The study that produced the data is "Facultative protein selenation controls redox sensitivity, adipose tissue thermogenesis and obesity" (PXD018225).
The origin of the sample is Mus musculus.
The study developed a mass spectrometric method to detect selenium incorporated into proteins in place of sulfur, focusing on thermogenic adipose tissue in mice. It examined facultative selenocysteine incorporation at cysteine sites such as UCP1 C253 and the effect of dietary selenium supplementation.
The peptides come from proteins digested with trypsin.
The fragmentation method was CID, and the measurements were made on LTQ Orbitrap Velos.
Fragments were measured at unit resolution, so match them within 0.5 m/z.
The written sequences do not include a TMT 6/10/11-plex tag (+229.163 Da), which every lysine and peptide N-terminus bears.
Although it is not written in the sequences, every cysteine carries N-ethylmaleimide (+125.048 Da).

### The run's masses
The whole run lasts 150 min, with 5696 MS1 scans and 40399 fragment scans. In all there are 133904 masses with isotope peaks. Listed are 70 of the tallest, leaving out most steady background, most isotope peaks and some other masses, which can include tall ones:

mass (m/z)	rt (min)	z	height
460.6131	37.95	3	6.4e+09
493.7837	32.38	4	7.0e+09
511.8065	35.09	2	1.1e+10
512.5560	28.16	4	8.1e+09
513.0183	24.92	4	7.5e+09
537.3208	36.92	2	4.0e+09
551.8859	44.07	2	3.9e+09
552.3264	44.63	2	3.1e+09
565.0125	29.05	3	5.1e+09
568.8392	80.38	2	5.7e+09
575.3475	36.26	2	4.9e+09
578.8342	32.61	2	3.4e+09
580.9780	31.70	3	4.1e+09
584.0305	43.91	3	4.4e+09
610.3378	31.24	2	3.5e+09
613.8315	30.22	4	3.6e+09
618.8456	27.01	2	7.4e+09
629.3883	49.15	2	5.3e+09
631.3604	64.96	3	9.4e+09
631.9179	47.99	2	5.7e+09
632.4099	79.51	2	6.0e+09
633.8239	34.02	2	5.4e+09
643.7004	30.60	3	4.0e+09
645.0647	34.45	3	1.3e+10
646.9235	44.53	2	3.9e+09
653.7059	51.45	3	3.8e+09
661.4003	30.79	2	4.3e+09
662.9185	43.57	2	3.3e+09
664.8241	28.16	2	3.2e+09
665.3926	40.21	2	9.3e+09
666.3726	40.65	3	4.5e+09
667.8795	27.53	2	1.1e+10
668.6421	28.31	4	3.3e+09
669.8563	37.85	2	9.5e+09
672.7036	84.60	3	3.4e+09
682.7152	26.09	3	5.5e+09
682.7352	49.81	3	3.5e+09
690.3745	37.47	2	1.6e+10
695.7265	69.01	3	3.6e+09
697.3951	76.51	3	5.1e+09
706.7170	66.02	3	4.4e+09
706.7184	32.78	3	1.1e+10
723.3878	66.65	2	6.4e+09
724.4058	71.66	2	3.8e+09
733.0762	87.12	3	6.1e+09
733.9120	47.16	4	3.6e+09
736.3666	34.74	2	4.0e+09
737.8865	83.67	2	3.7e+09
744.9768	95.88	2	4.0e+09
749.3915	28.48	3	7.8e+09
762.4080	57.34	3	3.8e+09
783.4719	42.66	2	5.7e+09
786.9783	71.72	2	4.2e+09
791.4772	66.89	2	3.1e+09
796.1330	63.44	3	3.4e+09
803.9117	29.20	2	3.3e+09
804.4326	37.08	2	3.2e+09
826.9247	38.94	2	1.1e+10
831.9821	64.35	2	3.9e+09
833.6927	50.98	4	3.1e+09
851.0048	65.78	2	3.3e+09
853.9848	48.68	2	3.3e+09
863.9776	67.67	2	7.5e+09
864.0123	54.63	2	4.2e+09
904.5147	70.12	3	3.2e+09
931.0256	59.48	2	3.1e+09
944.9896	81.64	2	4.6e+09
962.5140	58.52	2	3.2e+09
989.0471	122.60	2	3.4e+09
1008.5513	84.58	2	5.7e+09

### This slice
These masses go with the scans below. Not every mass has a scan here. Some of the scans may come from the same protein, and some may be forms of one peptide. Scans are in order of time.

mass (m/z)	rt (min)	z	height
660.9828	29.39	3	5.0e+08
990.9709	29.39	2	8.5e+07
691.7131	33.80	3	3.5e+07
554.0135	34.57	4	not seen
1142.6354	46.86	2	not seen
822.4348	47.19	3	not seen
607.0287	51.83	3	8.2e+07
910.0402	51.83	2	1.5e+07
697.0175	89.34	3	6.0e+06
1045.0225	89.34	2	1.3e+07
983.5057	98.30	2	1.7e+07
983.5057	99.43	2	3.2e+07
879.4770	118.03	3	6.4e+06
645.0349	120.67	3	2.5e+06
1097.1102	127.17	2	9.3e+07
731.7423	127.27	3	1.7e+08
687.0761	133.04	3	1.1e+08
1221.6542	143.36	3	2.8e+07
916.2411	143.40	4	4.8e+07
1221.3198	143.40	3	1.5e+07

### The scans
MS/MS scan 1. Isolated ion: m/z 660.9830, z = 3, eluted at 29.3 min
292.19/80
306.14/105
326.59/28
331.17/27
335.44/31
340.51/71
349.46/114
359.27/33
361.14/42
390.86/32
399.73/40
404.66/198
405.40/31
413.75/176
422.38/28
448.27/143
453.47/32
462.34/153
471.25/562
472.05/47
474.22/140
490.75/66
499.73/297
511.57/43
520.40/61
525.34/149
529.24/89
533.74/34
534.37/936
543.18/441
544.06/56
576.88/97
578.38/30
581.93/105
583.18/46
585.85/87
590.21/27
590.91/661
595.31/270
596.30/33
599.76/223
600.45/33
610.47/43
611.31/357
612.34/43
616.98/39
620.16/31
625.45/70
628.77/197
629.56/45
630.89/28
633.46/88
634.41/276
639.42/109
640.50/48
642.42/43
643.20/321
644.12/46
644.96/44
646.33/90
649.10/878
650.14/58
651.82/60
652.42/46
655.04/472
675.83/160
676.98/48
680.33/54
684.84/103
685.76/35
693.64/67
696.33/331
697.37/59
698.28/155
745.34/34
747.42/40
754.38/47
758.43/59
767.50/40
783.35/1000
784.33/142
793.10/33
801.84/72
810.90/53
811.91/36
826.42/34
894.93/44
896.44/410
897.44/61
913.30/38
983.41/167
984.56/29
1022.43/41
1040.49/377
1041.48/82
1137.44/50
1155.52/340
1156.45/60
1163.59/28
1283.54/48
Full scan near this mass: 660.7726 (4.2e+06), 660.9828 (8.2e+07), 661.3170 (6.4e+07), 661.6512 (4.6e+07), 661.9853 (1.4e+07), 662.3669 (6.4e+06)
Rank 1: EDHSQDGSLSTFSWR
Confidence: 0.99
Lower-ranked matches: -
Source protein: Chondroitin sulfate proteoglycan 4 (Cspg4, Q8VHY0)
Explained peaks: 361.14: y2, 448.27: y3, 595.31: y4, 696.33: y5, 783.35: y6, 896.44: y7, 983.41: y8, 1040.49: y9, 1155.52: y10, 1283.54: y11, 642.42: y11++, 754.38: y13++, 359.27: b1, 474.22: b2, 611.31: b3, 306.14: b3++, 698.28: b4, 826.42: b5, 413.75: b5++, 471.25: b6++, 499.73: b7++, 543.18: b8++, 599.76: b9++, 643.20: b10++, 767.50: b12++, 810.90: b13++, 633.46: y11-H2O++, 680.33: b4-H2O, 534.37: b8-H2O++, 590.91: b9-H2O++, 634.41: b10-H2O++, 684.84: b11-H2O++, 331.17: a1, 655.04: prec-H2O+++, 596.30: y4 isotope, 612.34: b3 isotope, 697.37: y5 isotope, 784.33: y6 isotope, 897.44: y7 isotope, 984.56: y8 isotope, 1041.48: y9 isotope, 1156.45: y10 isotope

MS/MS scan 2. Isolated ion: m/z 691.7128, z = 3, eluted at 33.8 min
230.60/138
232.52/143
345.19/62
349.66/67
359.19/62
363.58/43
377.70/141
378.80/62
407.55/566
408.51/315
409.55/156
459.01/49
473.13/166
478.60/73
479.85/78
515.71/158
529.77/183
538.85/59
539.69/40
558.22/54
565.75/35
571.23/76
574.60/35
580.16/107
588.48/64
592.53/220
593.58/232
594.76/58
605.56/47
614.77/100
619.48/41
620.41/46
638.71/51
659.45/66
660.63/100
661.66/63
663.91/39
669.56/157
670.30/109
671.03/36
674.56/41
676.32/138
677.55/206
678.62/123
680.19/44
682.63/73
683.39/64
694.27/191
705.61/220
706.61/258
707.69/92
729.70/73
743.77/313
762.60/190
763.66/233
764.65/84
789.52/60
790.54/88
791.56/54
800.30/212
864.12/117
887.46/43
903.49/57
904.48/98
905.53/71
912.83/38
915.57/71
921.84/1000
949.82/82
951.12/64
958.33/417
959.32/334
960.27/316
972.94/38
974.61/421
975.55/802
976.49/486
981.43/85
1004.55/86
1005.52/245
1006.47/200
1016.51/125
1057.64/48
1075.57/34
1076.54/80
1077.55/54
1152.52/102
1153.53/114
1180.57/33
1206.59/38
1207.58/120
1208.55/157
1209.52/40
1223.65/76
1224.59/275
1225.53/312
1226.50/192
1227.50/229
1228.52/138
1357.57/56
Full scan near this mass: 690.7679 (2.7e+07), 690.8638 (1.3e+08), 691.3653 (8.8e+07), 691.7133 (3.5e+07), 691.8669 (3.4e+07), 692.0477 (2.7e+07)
Rank 1: KEGGGGITCVLQDGR
Confidence: 0.99
Lower-ranked matches: -
Source protein: Oxygen-dependent coproporphyrinogen-III oxidase, mitochondrial (Cpox, P36552)
Explained peaks: 588.48: y5, 915.57: y7, 1016.51: y8, 1357.57: y13, 887.46: b5, 473.13: b6++, 1057.64: b7, 529.77: b7++, 580.16: b8++, 694.27: b9++, 800.30: b11++, 864.12: b12++, 921.84: b13++, 949.82: b14++, 670.30: y6-NH3 or y13-H2O++, 743.77: y14++ or b10++

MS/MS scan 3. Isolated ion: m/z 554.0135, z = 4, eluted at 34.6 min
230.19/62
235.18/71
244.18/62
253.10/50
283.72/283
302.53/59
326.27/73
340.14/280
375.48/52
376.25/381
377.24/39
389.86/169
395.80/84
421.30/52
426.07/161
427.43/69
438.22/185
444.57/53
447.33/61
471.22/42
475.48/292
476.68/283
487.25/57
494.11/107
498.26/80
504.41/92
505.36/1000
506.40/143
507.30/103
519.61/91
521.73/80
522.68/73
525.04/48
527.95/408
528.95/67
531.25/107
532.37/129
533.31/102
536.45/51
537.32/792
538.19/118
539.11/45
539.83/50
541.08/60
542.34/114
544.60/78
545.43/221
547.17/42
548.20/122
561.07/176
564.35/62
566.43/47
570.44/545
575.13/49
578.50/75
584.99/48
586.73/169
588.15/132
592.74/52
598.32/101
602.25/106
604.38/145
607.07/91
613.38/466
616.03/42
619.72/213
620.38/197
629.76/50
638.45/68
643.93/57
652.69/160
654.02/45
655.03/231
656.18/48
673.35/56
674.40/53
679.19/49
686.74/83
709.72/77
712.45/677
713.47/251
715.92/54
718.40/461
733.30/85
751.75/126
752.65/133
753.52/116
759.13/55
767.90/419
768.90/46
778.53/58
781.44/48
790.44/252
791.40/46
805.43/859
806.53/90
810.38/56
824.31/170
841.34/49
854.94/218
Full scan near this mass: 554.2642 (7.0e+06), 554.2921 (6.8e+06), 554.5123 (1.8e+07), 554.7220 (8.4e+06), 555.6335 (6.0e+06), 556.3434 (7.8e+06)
Rank 1: AHQLVMEGYNWCHDR
Confidence: 0.99
Lower-ranked matches: -
Source protein: Serine/threonine-protein phosphatase 2A catalytic subunit alpha isoform (Ppp2ca, P63330) (or a close relative)
Explained peaks: 841.34: y5, 588.15: y8++, 652.69: y9++, 718.40: y10++, 767.90: y11++, 438.22: b2, 566.43: b3, 283.72: b3++, 778.53: b5, 389.86: b5++, 548.20: b8++ or b3-H2O, 824.31: y12++ or y5-NH3

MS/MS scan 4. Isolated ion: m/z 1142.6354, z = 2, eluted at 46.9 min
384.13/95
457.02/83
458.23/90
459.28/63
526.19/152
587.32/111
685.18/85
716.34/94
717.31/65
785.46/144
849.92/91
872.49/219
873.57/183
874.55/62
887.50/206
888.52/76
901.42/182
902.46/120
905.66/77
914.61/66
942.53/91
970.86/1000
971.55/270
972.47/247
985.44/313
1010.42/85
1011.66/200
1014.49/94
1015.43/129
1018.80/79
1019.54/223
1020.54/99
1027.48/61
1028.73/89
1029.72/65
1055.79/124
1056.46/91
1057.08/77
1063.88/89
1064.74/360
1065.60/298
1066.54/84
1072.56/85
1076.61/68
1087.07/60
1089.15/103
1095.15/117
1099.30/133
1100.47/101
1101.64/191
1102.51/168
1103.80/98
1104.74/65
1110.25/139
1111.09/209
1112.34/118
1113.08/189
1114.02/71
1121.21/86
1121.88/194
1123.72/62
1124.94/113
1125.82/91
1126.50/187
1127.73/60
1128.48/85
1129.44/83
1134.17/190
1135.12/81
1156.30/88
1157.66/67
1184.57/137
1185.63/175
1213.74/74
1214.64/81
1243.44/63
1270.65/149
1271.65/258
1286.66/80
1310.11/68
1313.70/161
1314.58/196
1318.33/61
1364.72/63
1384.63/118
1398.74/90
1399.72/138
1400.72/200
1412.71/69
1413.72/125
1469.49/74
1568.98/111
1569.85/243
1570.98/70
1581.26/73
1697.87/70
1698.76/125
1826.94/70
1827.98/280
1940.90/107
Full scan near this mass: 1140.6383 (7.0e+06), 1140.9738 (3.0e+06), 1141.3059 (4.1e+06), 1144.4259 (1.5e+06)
Rank 1: DLEEGQLGLEVGKPEGR
Confidence: 0.99
Lower-ranked matches: -
Source protein: Chondroitin sulfate proteoglycan 4 (Cspg4, Q8VHY0)
Explained peaks: 872.49: y6, 971.55: y7, 1213.74: y9, 1270.65: y10, 1568.98: y13, 1697.87: y14, 970.86: y16++, 587.32: b3, 716.34: b4, 901.42: b6, 1014.49: b7, 1184.57: b9, 1313.70: b10, 1412.71: b11, 1055.79: b16++, 458.23: y4 or b2, 902.46: b6 isotope

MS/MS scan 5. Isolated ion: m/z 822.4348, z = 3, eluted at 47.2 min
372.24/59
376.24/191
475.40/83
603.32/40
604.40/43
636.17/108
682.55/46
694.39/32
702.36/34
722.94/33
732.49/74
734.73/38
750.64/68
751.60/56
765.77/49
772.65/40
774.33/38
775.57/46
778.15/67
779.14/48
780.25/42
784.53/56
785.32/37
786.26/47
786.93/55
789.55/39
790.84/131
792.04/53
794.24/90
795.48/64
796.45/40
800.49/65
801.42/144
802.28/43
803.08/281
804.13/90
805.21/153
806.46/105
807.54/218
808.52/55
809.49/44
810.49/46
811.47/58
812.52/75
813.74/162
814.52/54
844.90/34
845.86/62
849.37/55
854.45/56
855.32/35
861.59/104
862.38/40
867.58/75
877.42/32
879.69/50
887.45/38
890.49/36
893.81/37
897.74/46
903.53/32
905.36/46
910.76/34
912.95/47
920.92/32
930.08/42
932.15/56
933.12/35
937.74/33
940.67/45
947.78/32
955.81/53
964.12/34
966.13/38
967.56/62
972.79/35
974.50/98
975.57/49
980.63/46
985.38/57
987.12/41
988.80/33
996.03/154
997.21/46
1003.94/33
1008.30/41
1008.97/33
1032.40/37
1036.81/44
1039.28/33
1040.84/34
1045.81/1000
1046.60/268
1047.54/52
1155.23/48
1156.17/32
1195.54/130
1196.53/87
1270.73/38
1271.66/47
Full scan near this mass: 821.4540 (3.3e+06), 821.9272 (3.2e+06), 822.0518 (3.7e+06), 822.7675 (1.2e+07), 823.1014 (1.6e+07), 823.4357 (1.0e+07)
Rank 1: AAPPQESGCPAQLEEQVK
Confidence: 0.99
Lower-ranked matches: -
Source protein: Probable ATP-dependent RNA helicase DDX20 (Ddx20, Q9JJY4)
Explained peaks: 376.24: y1, 475.40: y2, 603.32: y3, 732.49: y4, 861.59: y5, 974.50: y6, 1270.73: y9, 636.17: y9++, 372.24: b2, 694.39: b5, 967.56: b8, 1195.54: b9, 803.08: b13++, 996.03: b16++, 1045.81: b17++, 806.46: b6-NH3, 975.57: y6 isotope, 1196.53: b9 isotope

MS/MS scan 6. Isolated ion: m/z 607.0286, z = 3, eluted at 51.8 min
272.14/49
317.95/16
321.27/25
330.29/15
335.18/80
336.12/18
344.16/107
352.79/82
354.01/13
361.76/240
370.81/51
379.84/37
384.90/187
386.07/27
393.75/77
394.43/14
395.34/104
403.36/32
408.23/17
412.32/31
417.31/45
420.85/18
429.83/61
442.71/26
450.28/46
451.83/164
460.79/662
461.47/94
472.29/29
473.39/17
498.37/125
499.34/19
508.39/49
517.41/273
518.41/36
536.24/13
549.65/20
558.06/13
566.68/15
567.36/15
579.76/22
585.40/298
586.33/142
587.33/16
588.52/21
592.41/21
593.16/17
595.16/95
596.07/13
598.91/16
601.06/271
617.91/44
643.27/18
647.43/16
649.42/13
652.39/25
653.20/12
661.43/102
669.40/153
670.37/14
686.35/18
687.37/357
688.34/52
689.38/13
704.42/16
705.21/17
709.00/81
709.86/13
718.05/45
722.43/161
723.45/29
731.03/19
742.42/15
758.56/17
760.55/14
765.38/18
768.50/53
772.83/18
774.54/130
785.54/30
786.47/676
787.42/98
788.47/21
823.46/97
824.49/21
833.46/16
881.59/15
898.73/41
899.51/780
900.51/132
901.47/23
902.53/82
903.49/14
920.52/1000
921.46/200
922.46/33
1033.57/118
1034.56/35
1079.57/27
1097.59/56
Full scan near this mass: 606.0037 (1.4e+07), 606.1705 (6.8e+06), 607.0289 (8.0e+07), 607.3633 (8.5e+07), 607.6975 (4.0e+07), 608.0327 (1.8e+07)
Rank 1: EINTVLPTHSIIPR
Confidence: 0.99
Lower-ranked matches: -
Source protein: Nitric oxide-associated protein 1 (Noa1, Q9JJG9)
Explained peaks: 272.14: y2, 498.37: y4, 585.40: y5, 722.43: y6, 361.76: y6++, 823.46: y7, 412.32: y7++, 920.52: y8, 460.79: y8++, 1033.57: y9, 517.41: y9++, 472.29: b2, 687.37: b4, 344.16: b4++, 786.47: b5, 899.51: b6, 1097.59: b8, 661.43: b10++, 718.05: b11++, 774.54: b12++, 902.53: y8-H2O, 451.83: y8-H2O++, 669.40: b4-H2O, 768.50: b5-H2O, 1079.57: b8-H2O, 652.39: b10-H2O++, 709.00: b11-H2O++, 601.06: prec-H2O+++, 499.34: y4 isotope, 670.37: b4-H2O isotope, 688.34: b4 isotope, 723.45: y6 isotope, 787.42: b5 isotope, 824.49: y7 isotope, 900.51: b6 isotope, 903.49: y8-H2O isotope, 921.46: y8 isotope, 1034.56: y9 isotope

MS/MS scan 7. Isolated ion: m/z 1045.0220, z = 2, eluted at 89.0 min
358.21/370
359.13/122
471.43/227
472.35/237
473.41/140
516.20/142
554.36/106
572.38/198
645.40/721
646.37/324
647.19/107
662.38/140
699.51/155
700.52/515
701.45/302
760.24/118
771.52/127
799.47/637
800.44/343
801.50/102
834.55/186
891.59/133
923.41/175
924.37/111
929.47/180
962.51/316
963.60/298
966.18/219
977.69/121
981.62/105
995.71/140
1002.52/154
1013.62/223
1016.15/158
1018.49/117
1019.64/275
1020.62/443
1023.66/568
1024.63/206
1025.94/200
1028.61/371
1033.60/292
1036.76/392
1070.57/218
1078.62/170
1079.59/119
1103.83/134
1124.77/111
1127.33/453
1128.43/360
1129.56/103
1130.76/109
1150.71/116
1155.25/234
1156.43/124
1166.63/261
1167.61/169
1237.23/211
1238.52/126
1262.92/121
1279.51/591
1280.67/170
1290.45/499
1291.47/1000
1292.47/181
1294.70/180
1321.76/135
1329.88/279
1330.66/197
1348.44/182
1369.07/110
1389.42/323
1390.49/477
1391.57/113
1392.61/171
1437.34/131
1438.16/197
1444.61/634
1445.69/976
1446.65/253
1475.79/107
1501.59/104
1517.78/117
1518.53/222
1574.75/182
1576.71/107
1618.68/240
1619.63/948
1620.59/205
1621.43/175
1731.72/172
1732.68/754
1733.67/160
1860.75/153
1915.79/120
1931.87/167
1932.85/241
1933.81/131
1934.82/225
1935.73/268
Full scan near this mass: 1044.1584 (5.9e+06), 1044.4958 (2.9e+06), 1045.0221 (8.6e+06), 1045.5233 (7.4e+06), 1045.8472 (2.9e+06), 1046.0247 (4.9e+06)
Rank 1: QITQVYGFYDECLR
Confidence: 0.99
Lower-ranked matches: -
Source protein: Serine/threonine-protein phosphatase 2A catalytic subunit alpha isoform (Ppp2ca, P63330) (or a close relative)
Explained peaks: 516.20: y3, 645.40: y4, 760.24: y5, 923.41: y6, 1070.57: y7, 1127.33: y8, 1290.45: y9, 1389.42: y10, 1517.78: y11, 1618.68: y12, 1731.72: y13, 358.21: b1, 471.43: b2, 572.38: b3, 700.52: b4, 799.47: b5, 962.51: b6, 1019.64: b7, 1166.63: b8, 1444.61: b10, 554.36: b3-H2O, 1002.52: b7-NH3, 771.52: a5, 359.13: b1 isotope, 646.37: y4 isotope, 701.45: b4 isotope, 800.44: b5 isotope, 924.37: y6 isotope, 1128.43: y8 isotope, 1167.61: b8 isotope

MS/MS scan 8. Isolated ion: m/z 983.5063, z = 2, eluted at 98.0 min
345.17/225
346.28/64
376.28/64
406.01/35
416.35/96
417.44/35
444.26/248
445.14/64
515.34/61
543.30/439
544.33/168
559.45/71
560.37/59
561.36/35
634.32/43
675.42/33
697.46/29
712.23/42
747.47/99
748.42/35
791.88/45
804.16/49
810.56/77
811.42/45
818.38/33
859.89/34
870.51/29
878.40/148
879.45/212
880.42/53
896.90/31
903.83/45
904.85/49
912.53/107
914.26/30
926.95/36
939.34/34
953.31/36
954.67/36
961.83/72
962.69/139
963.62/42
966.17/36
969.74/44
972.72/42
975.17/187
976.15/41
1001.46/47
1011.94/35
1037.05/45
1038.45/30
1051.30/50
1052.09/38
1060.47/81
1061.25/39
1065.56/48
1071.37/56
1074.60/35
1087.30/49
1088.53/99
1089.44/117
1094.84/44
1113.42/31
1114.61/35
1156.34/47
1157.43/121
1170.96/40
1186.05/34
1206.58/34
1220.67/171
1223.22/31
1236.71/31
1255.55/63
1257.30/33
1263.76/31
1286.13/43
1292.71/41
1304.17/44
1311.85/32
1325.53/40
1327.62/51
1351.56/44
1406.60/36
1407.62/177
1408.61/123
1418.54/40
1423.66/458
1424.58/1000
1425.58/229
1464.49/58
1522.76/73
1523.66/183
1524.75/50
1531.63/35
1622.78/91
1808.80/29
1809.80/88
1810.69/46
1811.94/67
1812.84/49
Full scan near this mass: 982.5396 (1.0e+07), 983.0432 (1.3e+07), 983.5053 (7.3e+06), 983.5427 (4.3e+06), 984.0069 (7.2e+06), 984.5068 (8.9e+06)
Rank 1: DVVPAVYDCTLNFR
Confidence: 0.90
Lower-ranked matches: -
Source protein: 1-acyl-sn-glycerol-3-phosphate acyltransferase delta (Agpat4, Q8K4X7)
Explained peaks: 878.40: y6, 1255.55: y9, 1423.66: y11, 1522.76: y12, 345.17: b1, 444.26: b2, 543.30: b3, 810.56: b6, 1088.53: b8, 1406.60: y11-NH3, 416.35: a2, 515.34: a3, 445.14: b2 isotope, 544.33: b3 isotope

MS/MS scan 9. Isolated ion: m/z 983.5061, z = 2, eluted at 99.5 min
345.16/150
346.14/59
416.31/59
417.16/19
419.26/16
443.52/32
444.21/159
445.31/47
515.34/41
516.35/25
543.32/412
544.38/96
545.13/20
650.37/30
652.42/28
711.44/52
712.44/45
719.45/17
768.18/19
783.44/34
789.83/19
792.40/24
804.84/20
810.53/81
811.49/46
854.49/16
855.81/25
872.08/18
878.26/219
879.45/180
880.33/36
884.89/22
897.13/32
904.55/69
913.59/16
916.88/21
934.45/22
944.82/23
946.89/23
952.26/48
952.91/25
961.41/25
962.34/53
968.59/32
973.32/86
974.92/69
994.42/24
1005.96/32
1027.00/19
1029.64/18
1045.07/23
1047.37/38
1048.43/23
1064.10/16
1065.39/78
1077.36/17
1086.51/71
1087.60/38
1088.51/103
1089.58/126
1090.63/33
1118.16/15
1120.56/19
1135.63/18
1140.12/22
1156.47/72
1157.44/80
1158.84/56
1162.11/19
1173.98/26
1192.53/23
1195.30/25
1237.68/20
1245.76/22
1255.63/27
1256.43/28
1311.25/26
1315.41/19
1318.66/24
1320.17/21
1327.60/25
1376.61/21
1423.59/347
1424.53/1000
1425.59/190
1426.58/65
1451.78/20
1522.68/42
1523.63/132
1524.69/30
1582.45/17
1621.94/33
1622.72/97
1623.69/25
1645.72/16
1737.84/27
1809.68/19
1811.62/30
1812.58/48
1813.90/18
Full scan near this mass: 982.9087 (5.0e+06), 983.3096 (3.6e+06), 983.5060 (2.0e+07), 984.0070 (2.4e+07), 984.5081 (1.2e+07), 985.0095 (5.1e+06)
The same precursor as scan 8, but 2 min later. The peaks in common include scan 8's b2, b3, b6, b8, y6, y9, y11 and y12.
Rank 1: DVVPAVYDCTLNFR
Confidence: 0.99
Lower-ranked matches: -
Source protein: 1-acyl-sn-glycerol-3-phosphate acyltransferase delta (Agpat4, Q8K4X7)
Explained peaks: 650.37: y5, 878.26: y6, 1156.47: y8, 1255.63: y9, 1423.59: y11, 1522.68: y12, 345.16: b1, 444.21: b2, 543.32: b3, 711.44: b5, 810.53: b6, 973.32: b7, 1088.51: b8, 792.40: b6-H2O, 416.31: a2, 515.34: a3, 445.31: b2 isotope, 544.38: b3 isotope

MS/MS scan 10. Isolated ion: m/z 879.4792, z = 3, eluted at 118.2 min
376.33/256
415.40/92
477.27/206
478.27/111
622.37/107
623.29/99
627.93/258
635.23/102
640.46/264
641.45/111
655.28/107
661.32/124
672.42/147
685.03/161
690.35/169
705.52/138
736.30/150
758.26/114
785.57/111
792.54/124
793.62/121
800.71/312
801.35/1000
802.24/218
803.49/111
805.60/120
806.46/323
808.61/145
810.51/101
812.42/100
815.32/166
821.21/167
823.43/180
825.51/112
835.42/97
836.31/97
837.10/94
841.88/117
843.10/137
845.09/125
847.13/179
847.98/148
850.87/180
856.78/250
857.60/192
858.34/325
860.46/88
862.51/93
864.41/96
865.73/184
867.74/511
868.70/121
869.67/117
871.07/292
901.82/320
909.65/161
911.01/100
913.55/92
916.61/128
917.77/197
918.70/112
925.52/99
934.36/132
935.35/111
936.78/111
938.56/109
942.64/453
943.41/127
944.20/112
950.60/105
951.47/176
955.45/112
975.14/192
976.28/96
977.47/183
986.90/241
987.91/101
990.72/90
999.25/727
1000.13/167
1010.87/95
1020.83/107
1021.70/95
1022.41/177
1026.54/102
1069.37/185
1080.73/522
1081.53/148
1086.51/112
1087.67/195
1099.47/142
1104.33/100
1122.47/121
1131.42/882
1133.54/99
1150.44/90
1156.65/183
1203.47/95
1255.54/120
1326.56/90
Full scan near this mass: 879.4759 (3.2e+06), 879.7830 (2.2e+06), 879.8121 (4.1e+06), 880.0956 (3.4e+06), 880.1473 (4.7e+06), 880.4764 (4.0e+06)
Rank 1: FTPTLTSEYVELTDGLYTK
Confidence: 0.90
Lower-ranked matches: -
Source protein: Polynucleotide 5'-hydroxyl-kinase NOL9 (Nol9, Q3TZX8)
Explained peaks: 376.33: y1, 477.27: y2, 640.46: y3, 810.51: y5, 925.52: y6, 1026.54: y7, 977.47: b7, 942.64: b15++, 999.25: b16++, 1080.73: b17++, 1131.42: b18++, 641.45: y3 isotope

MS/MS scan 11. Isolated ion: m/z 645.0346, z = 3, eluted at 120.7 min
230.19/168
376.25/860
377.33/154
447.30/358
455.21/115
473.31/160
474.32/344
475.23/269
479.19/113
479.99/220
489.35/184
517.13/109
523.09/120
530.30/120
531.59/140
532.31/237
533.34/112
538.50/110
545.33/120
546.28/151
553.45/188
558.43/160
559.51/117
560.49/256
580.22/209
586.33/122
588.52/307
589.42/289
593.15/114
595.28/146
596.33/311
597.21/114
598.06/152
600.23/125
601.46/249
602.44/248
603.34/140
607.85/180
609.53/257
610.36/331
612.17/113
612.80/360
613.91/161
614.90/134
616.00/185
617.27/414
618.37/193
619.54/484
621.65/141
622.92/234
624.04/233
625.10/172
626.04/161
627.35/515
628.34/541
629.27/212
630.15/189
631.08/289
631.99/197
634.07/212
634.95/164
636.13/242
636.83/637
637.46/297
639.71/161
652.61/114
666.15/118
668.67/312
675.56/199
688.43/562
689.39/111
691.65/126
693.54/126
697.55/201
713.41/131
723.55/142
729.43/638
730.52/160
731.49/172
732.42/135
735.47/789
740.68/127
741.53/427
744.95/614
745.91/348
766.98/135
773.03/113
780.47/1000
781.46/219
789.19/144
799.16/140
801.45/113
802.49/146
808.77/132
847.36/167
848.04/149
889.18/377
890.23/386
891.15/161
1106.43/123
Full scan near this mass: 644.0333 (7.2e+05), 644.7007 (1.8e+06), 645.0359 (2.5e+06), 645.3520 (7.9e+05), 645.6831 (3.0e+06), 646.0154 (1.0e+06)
Rank 1: none found

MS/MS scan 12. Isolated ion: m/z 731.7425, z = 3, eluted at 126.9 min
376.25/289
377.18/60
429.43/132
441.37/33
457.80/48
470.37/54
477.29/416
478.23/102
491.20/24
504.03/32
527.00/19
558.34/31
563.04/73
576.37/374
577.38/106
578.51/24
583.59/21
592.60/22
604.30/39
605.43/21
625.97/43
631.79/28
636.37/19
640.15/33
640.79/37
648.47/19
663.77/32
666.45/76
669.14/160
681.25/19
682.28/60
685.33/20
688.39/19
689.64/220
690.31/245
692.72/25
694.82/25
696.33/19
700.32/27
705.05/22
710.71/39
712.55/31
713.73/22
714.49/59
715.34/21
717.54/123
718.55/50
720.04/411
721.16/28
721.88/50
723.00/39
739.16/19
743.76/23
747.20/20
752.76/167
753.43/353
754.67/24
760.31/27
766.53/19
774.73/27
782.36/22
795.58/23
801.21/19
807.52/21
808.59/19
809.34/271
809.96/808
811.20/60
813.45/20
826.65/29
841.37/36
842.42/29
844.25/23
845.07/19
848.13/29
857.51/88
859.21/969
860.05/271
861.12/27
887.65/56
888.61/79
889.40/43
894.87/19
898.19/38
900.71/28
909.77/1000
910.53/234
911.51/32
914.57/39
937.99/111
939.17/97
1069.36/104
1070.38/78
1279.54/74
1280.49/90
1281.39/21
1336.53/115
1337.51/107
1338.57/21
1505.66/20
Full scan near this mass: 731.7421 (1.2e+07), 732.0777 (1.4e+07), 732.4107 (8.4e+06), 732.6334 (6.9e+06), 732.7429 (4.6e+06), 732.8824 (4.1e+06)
Rank 1: TFDTFCPLGPALVTK
Confidence: 0.99
Lower-ranked matches: -
Source protein: Oxaloacetate tautomerase Fahd2a, mitochondrial (Fahd2a, Q3TC72)
Explained peaks: 376.25: y1, 477.29: y2, 576.37: y3, 689.64: y4, 857.51: y6, 429.43: y6++, 914.57: y7, 457.80: y7++, 563.04: y9++, 841.37: b5, 1069.36: b6, 1279.54: b8, 1336.53: b9, 669.14: b9++, 717.54: b10++, 752.76: b11++, 809.34: b12++, 859.21: b13++, 909.77: b14++, 558.34: y3-H2O, 377.18: y1 isotope, 577.38: y3 isotope, 1070.38: b6 isotope, 1337.51: b9 isotope

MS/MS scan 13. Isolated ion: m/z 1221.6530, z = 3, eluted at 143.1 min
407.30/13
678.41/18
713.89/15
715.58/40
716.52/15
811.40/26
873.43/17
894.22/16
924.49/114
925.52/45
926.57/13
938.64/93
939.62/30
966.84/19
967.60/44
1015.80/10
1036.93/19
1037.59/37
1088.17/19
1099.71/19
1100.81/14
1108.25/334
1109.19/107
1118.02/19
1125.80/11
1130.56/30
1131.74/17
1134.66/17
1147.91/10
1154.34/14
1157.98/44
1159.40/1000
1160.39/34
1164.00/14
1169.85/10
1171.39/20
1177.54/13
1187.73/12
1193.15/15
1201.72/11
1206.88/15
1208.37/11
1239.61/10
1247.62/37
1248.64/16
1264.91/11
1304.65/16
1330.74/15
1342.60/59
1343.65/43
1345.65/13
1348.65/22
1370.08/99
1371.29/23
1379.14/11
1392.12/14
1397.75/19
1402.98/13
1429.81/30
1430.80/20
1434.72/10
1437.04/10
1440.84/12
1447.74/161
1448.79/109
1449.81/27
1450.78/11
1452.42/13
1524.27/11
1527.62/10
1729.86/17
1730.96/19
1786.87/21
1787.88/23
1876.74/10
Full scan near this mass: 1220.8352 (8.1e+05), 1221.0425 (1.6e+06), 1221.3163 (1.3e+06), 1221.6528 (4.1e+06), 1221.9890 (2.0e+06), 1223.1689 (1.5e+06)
Rank 1: VEPGQAIPLITVPGQGPPPGGQPDPELLQFCR selected as M+1
Confidence: 0.85
Lower-ranked matches: -
Source protein: Chondroitin sulfate proteoglycan 4 (Cspg4, Q8VHY0)
Explained peaks: 1130.56: y8, 1342.60: y10, 938.64: y16++, 1108.25: y20++, 1157.98: y21++, 1370.08: y25++, 811.40: b6, 924.49: b7, 1247.62: b10, 1348.65: b11, 1447.74: b12, 1786.87: b16, 1429.81: b12-H2O, 925.52: b7 isotope, 1131.74: y8 isotope, 1248.64: b10 isotope, 1343.65: y10 isotope, 1430.80: b12-H2O isotope, 1448.79: b12 isotope, 1787.88: b16 isotope

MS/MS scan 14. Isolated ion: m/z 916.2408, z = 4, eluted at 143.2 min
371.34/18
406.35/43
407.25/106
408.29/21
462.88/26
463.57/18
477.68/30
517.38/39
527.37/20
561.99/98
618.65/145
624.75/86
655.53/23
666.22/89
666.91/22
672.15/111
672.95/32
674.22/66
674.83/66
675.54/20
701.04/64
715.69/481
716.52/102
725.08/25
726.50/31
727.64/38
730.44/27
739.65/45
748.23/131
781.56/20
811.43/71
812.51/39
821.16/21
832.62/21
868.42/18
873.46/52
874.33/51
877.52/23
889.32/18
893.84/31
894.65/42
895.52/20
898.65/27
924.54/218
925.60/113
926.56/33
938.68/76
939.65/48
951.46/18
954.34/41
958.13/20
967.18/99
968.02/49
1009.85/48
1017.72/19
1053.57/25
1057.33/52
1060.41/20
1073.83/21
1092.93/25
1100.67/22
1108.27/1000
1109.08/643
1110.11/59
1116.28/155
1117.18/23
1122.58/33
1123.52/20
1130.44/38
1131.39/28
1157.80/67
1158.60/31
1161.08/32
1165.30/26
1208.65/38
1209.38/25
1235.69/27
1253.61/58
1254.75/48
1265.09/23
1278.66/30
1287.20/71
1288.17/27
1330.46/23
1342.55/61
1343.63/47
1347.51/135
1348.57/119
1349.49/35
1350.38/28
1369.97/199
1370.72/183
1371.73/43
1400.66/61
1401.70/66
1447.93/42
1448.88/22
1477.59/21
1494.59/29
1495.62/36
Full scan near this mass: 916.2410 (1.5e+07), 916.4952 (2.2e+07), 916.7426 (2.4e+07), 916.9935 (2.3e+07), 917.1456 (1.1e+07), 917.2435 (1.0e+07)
Rank 1: VEPGQAIPLITVPGQGPPPGGQPDPELLQFCR
Confidence: 0.90
Lower-ranked matches: -
Source protein: Chondroitin sulfate proteoglycan 4 (Cspg4, Q8VHY0)
Explained peaks: 1130.44: y8, 1342.55: y10, 672.15: y10++, 938.68: y16++, 967.18: y17++, 1108.27: y20++, 1369.97: y25++, 811.43: b6, 924.54: b7, 1447.93: b12, 812.51: b6 isotope, 925.60: b7 isotope, 1131.39: y8 isotope, 1343.63: y10 isotope, 1448.88: b12 isotope

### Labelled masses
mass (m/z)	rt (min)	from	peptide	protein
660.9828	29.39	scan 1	EDHSQDGSLSTFSWR	Cspg4
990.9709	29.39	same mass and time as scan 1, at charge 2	EDHSQDGSLSTFSWR	Cspg4
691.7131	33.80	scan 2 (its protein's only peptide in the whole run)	KEGGGGITCVLQDGR	Cpox (rests on one peptide)
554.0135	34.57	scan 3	AHQLVMEGYNWCHDR	Ppp2ca (or a close relative)
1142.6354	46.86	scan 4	DLEEGQLGLEVGKPEGR	Cspg4
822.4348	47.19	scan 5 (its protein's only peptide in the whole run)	AAPPQESGCPAQLEEQVK	Ddx20 (rests on one peptide)
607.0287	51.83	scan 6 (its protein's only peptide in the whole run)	EINTVLPTHSIIPR	Noa1 (rests on one peptide)
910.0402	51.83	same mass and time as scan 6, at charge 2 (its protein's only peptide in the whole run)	EINTVLPTHSIIPR	Noa1 (rests on one peptide)
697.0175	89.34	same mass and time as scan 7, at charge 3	QITQVYGFYDECLR	Ppp2ca (or a close relative)
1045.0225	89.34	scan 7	QITQVYGFYDECLR	Ppp2ca (or a close relative)
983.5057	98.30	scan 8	DVVPAVYDCTLNFR	Agpat4
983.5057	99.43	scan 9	DVVPAVYDCTLNFR	Agpat4
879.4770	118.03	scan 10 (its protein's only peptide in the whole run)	FTPTLTSEYVELTDGLYTK	Nol9 (rests on one peptide)
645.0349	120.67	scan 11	unassigned	-
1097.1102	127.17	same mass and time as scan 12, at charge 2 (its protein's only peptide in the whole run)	TFDTFCPLGPALVTK	Fahd2a (rests on one peptide)
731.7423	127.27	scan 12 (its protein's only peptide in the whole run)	TFDTFCPLGPALVTK	Fahd2a (rests on one peptide)
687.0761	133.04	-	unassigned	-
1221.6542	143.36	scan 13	VEPGQAIPLITVPGQGPPPGGQPDPELLQFCR selected as M+1	Cspg4
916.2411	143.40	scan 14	VEPGQAIPLITVPGQGPPPGGQPDPELLQFCR	Cspg4
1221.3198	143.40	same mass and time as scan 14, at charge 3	VEPGQAIPLITVPGQGPPPGGQPDPELLQFCR	Cspg4

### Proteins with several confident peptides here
- Scans 1, 4, 13 and 14: 3 peptides of Chondroitin sulfate proteoglycan 4 (Cspg4, Q8VHY0). These scans cover residues 1414-1428, 2122-2138 and 2283-2314 of its 2327 residues.
- Scans 3 and 7: 2 peptides of Serine/threonine-protein phosphatase 2A catalytic subunit alpha isoform (Ppp2ca, P63330). These scans cover residues 122-135 and 240-254 of its 309 residues. Each could also come from a close relative.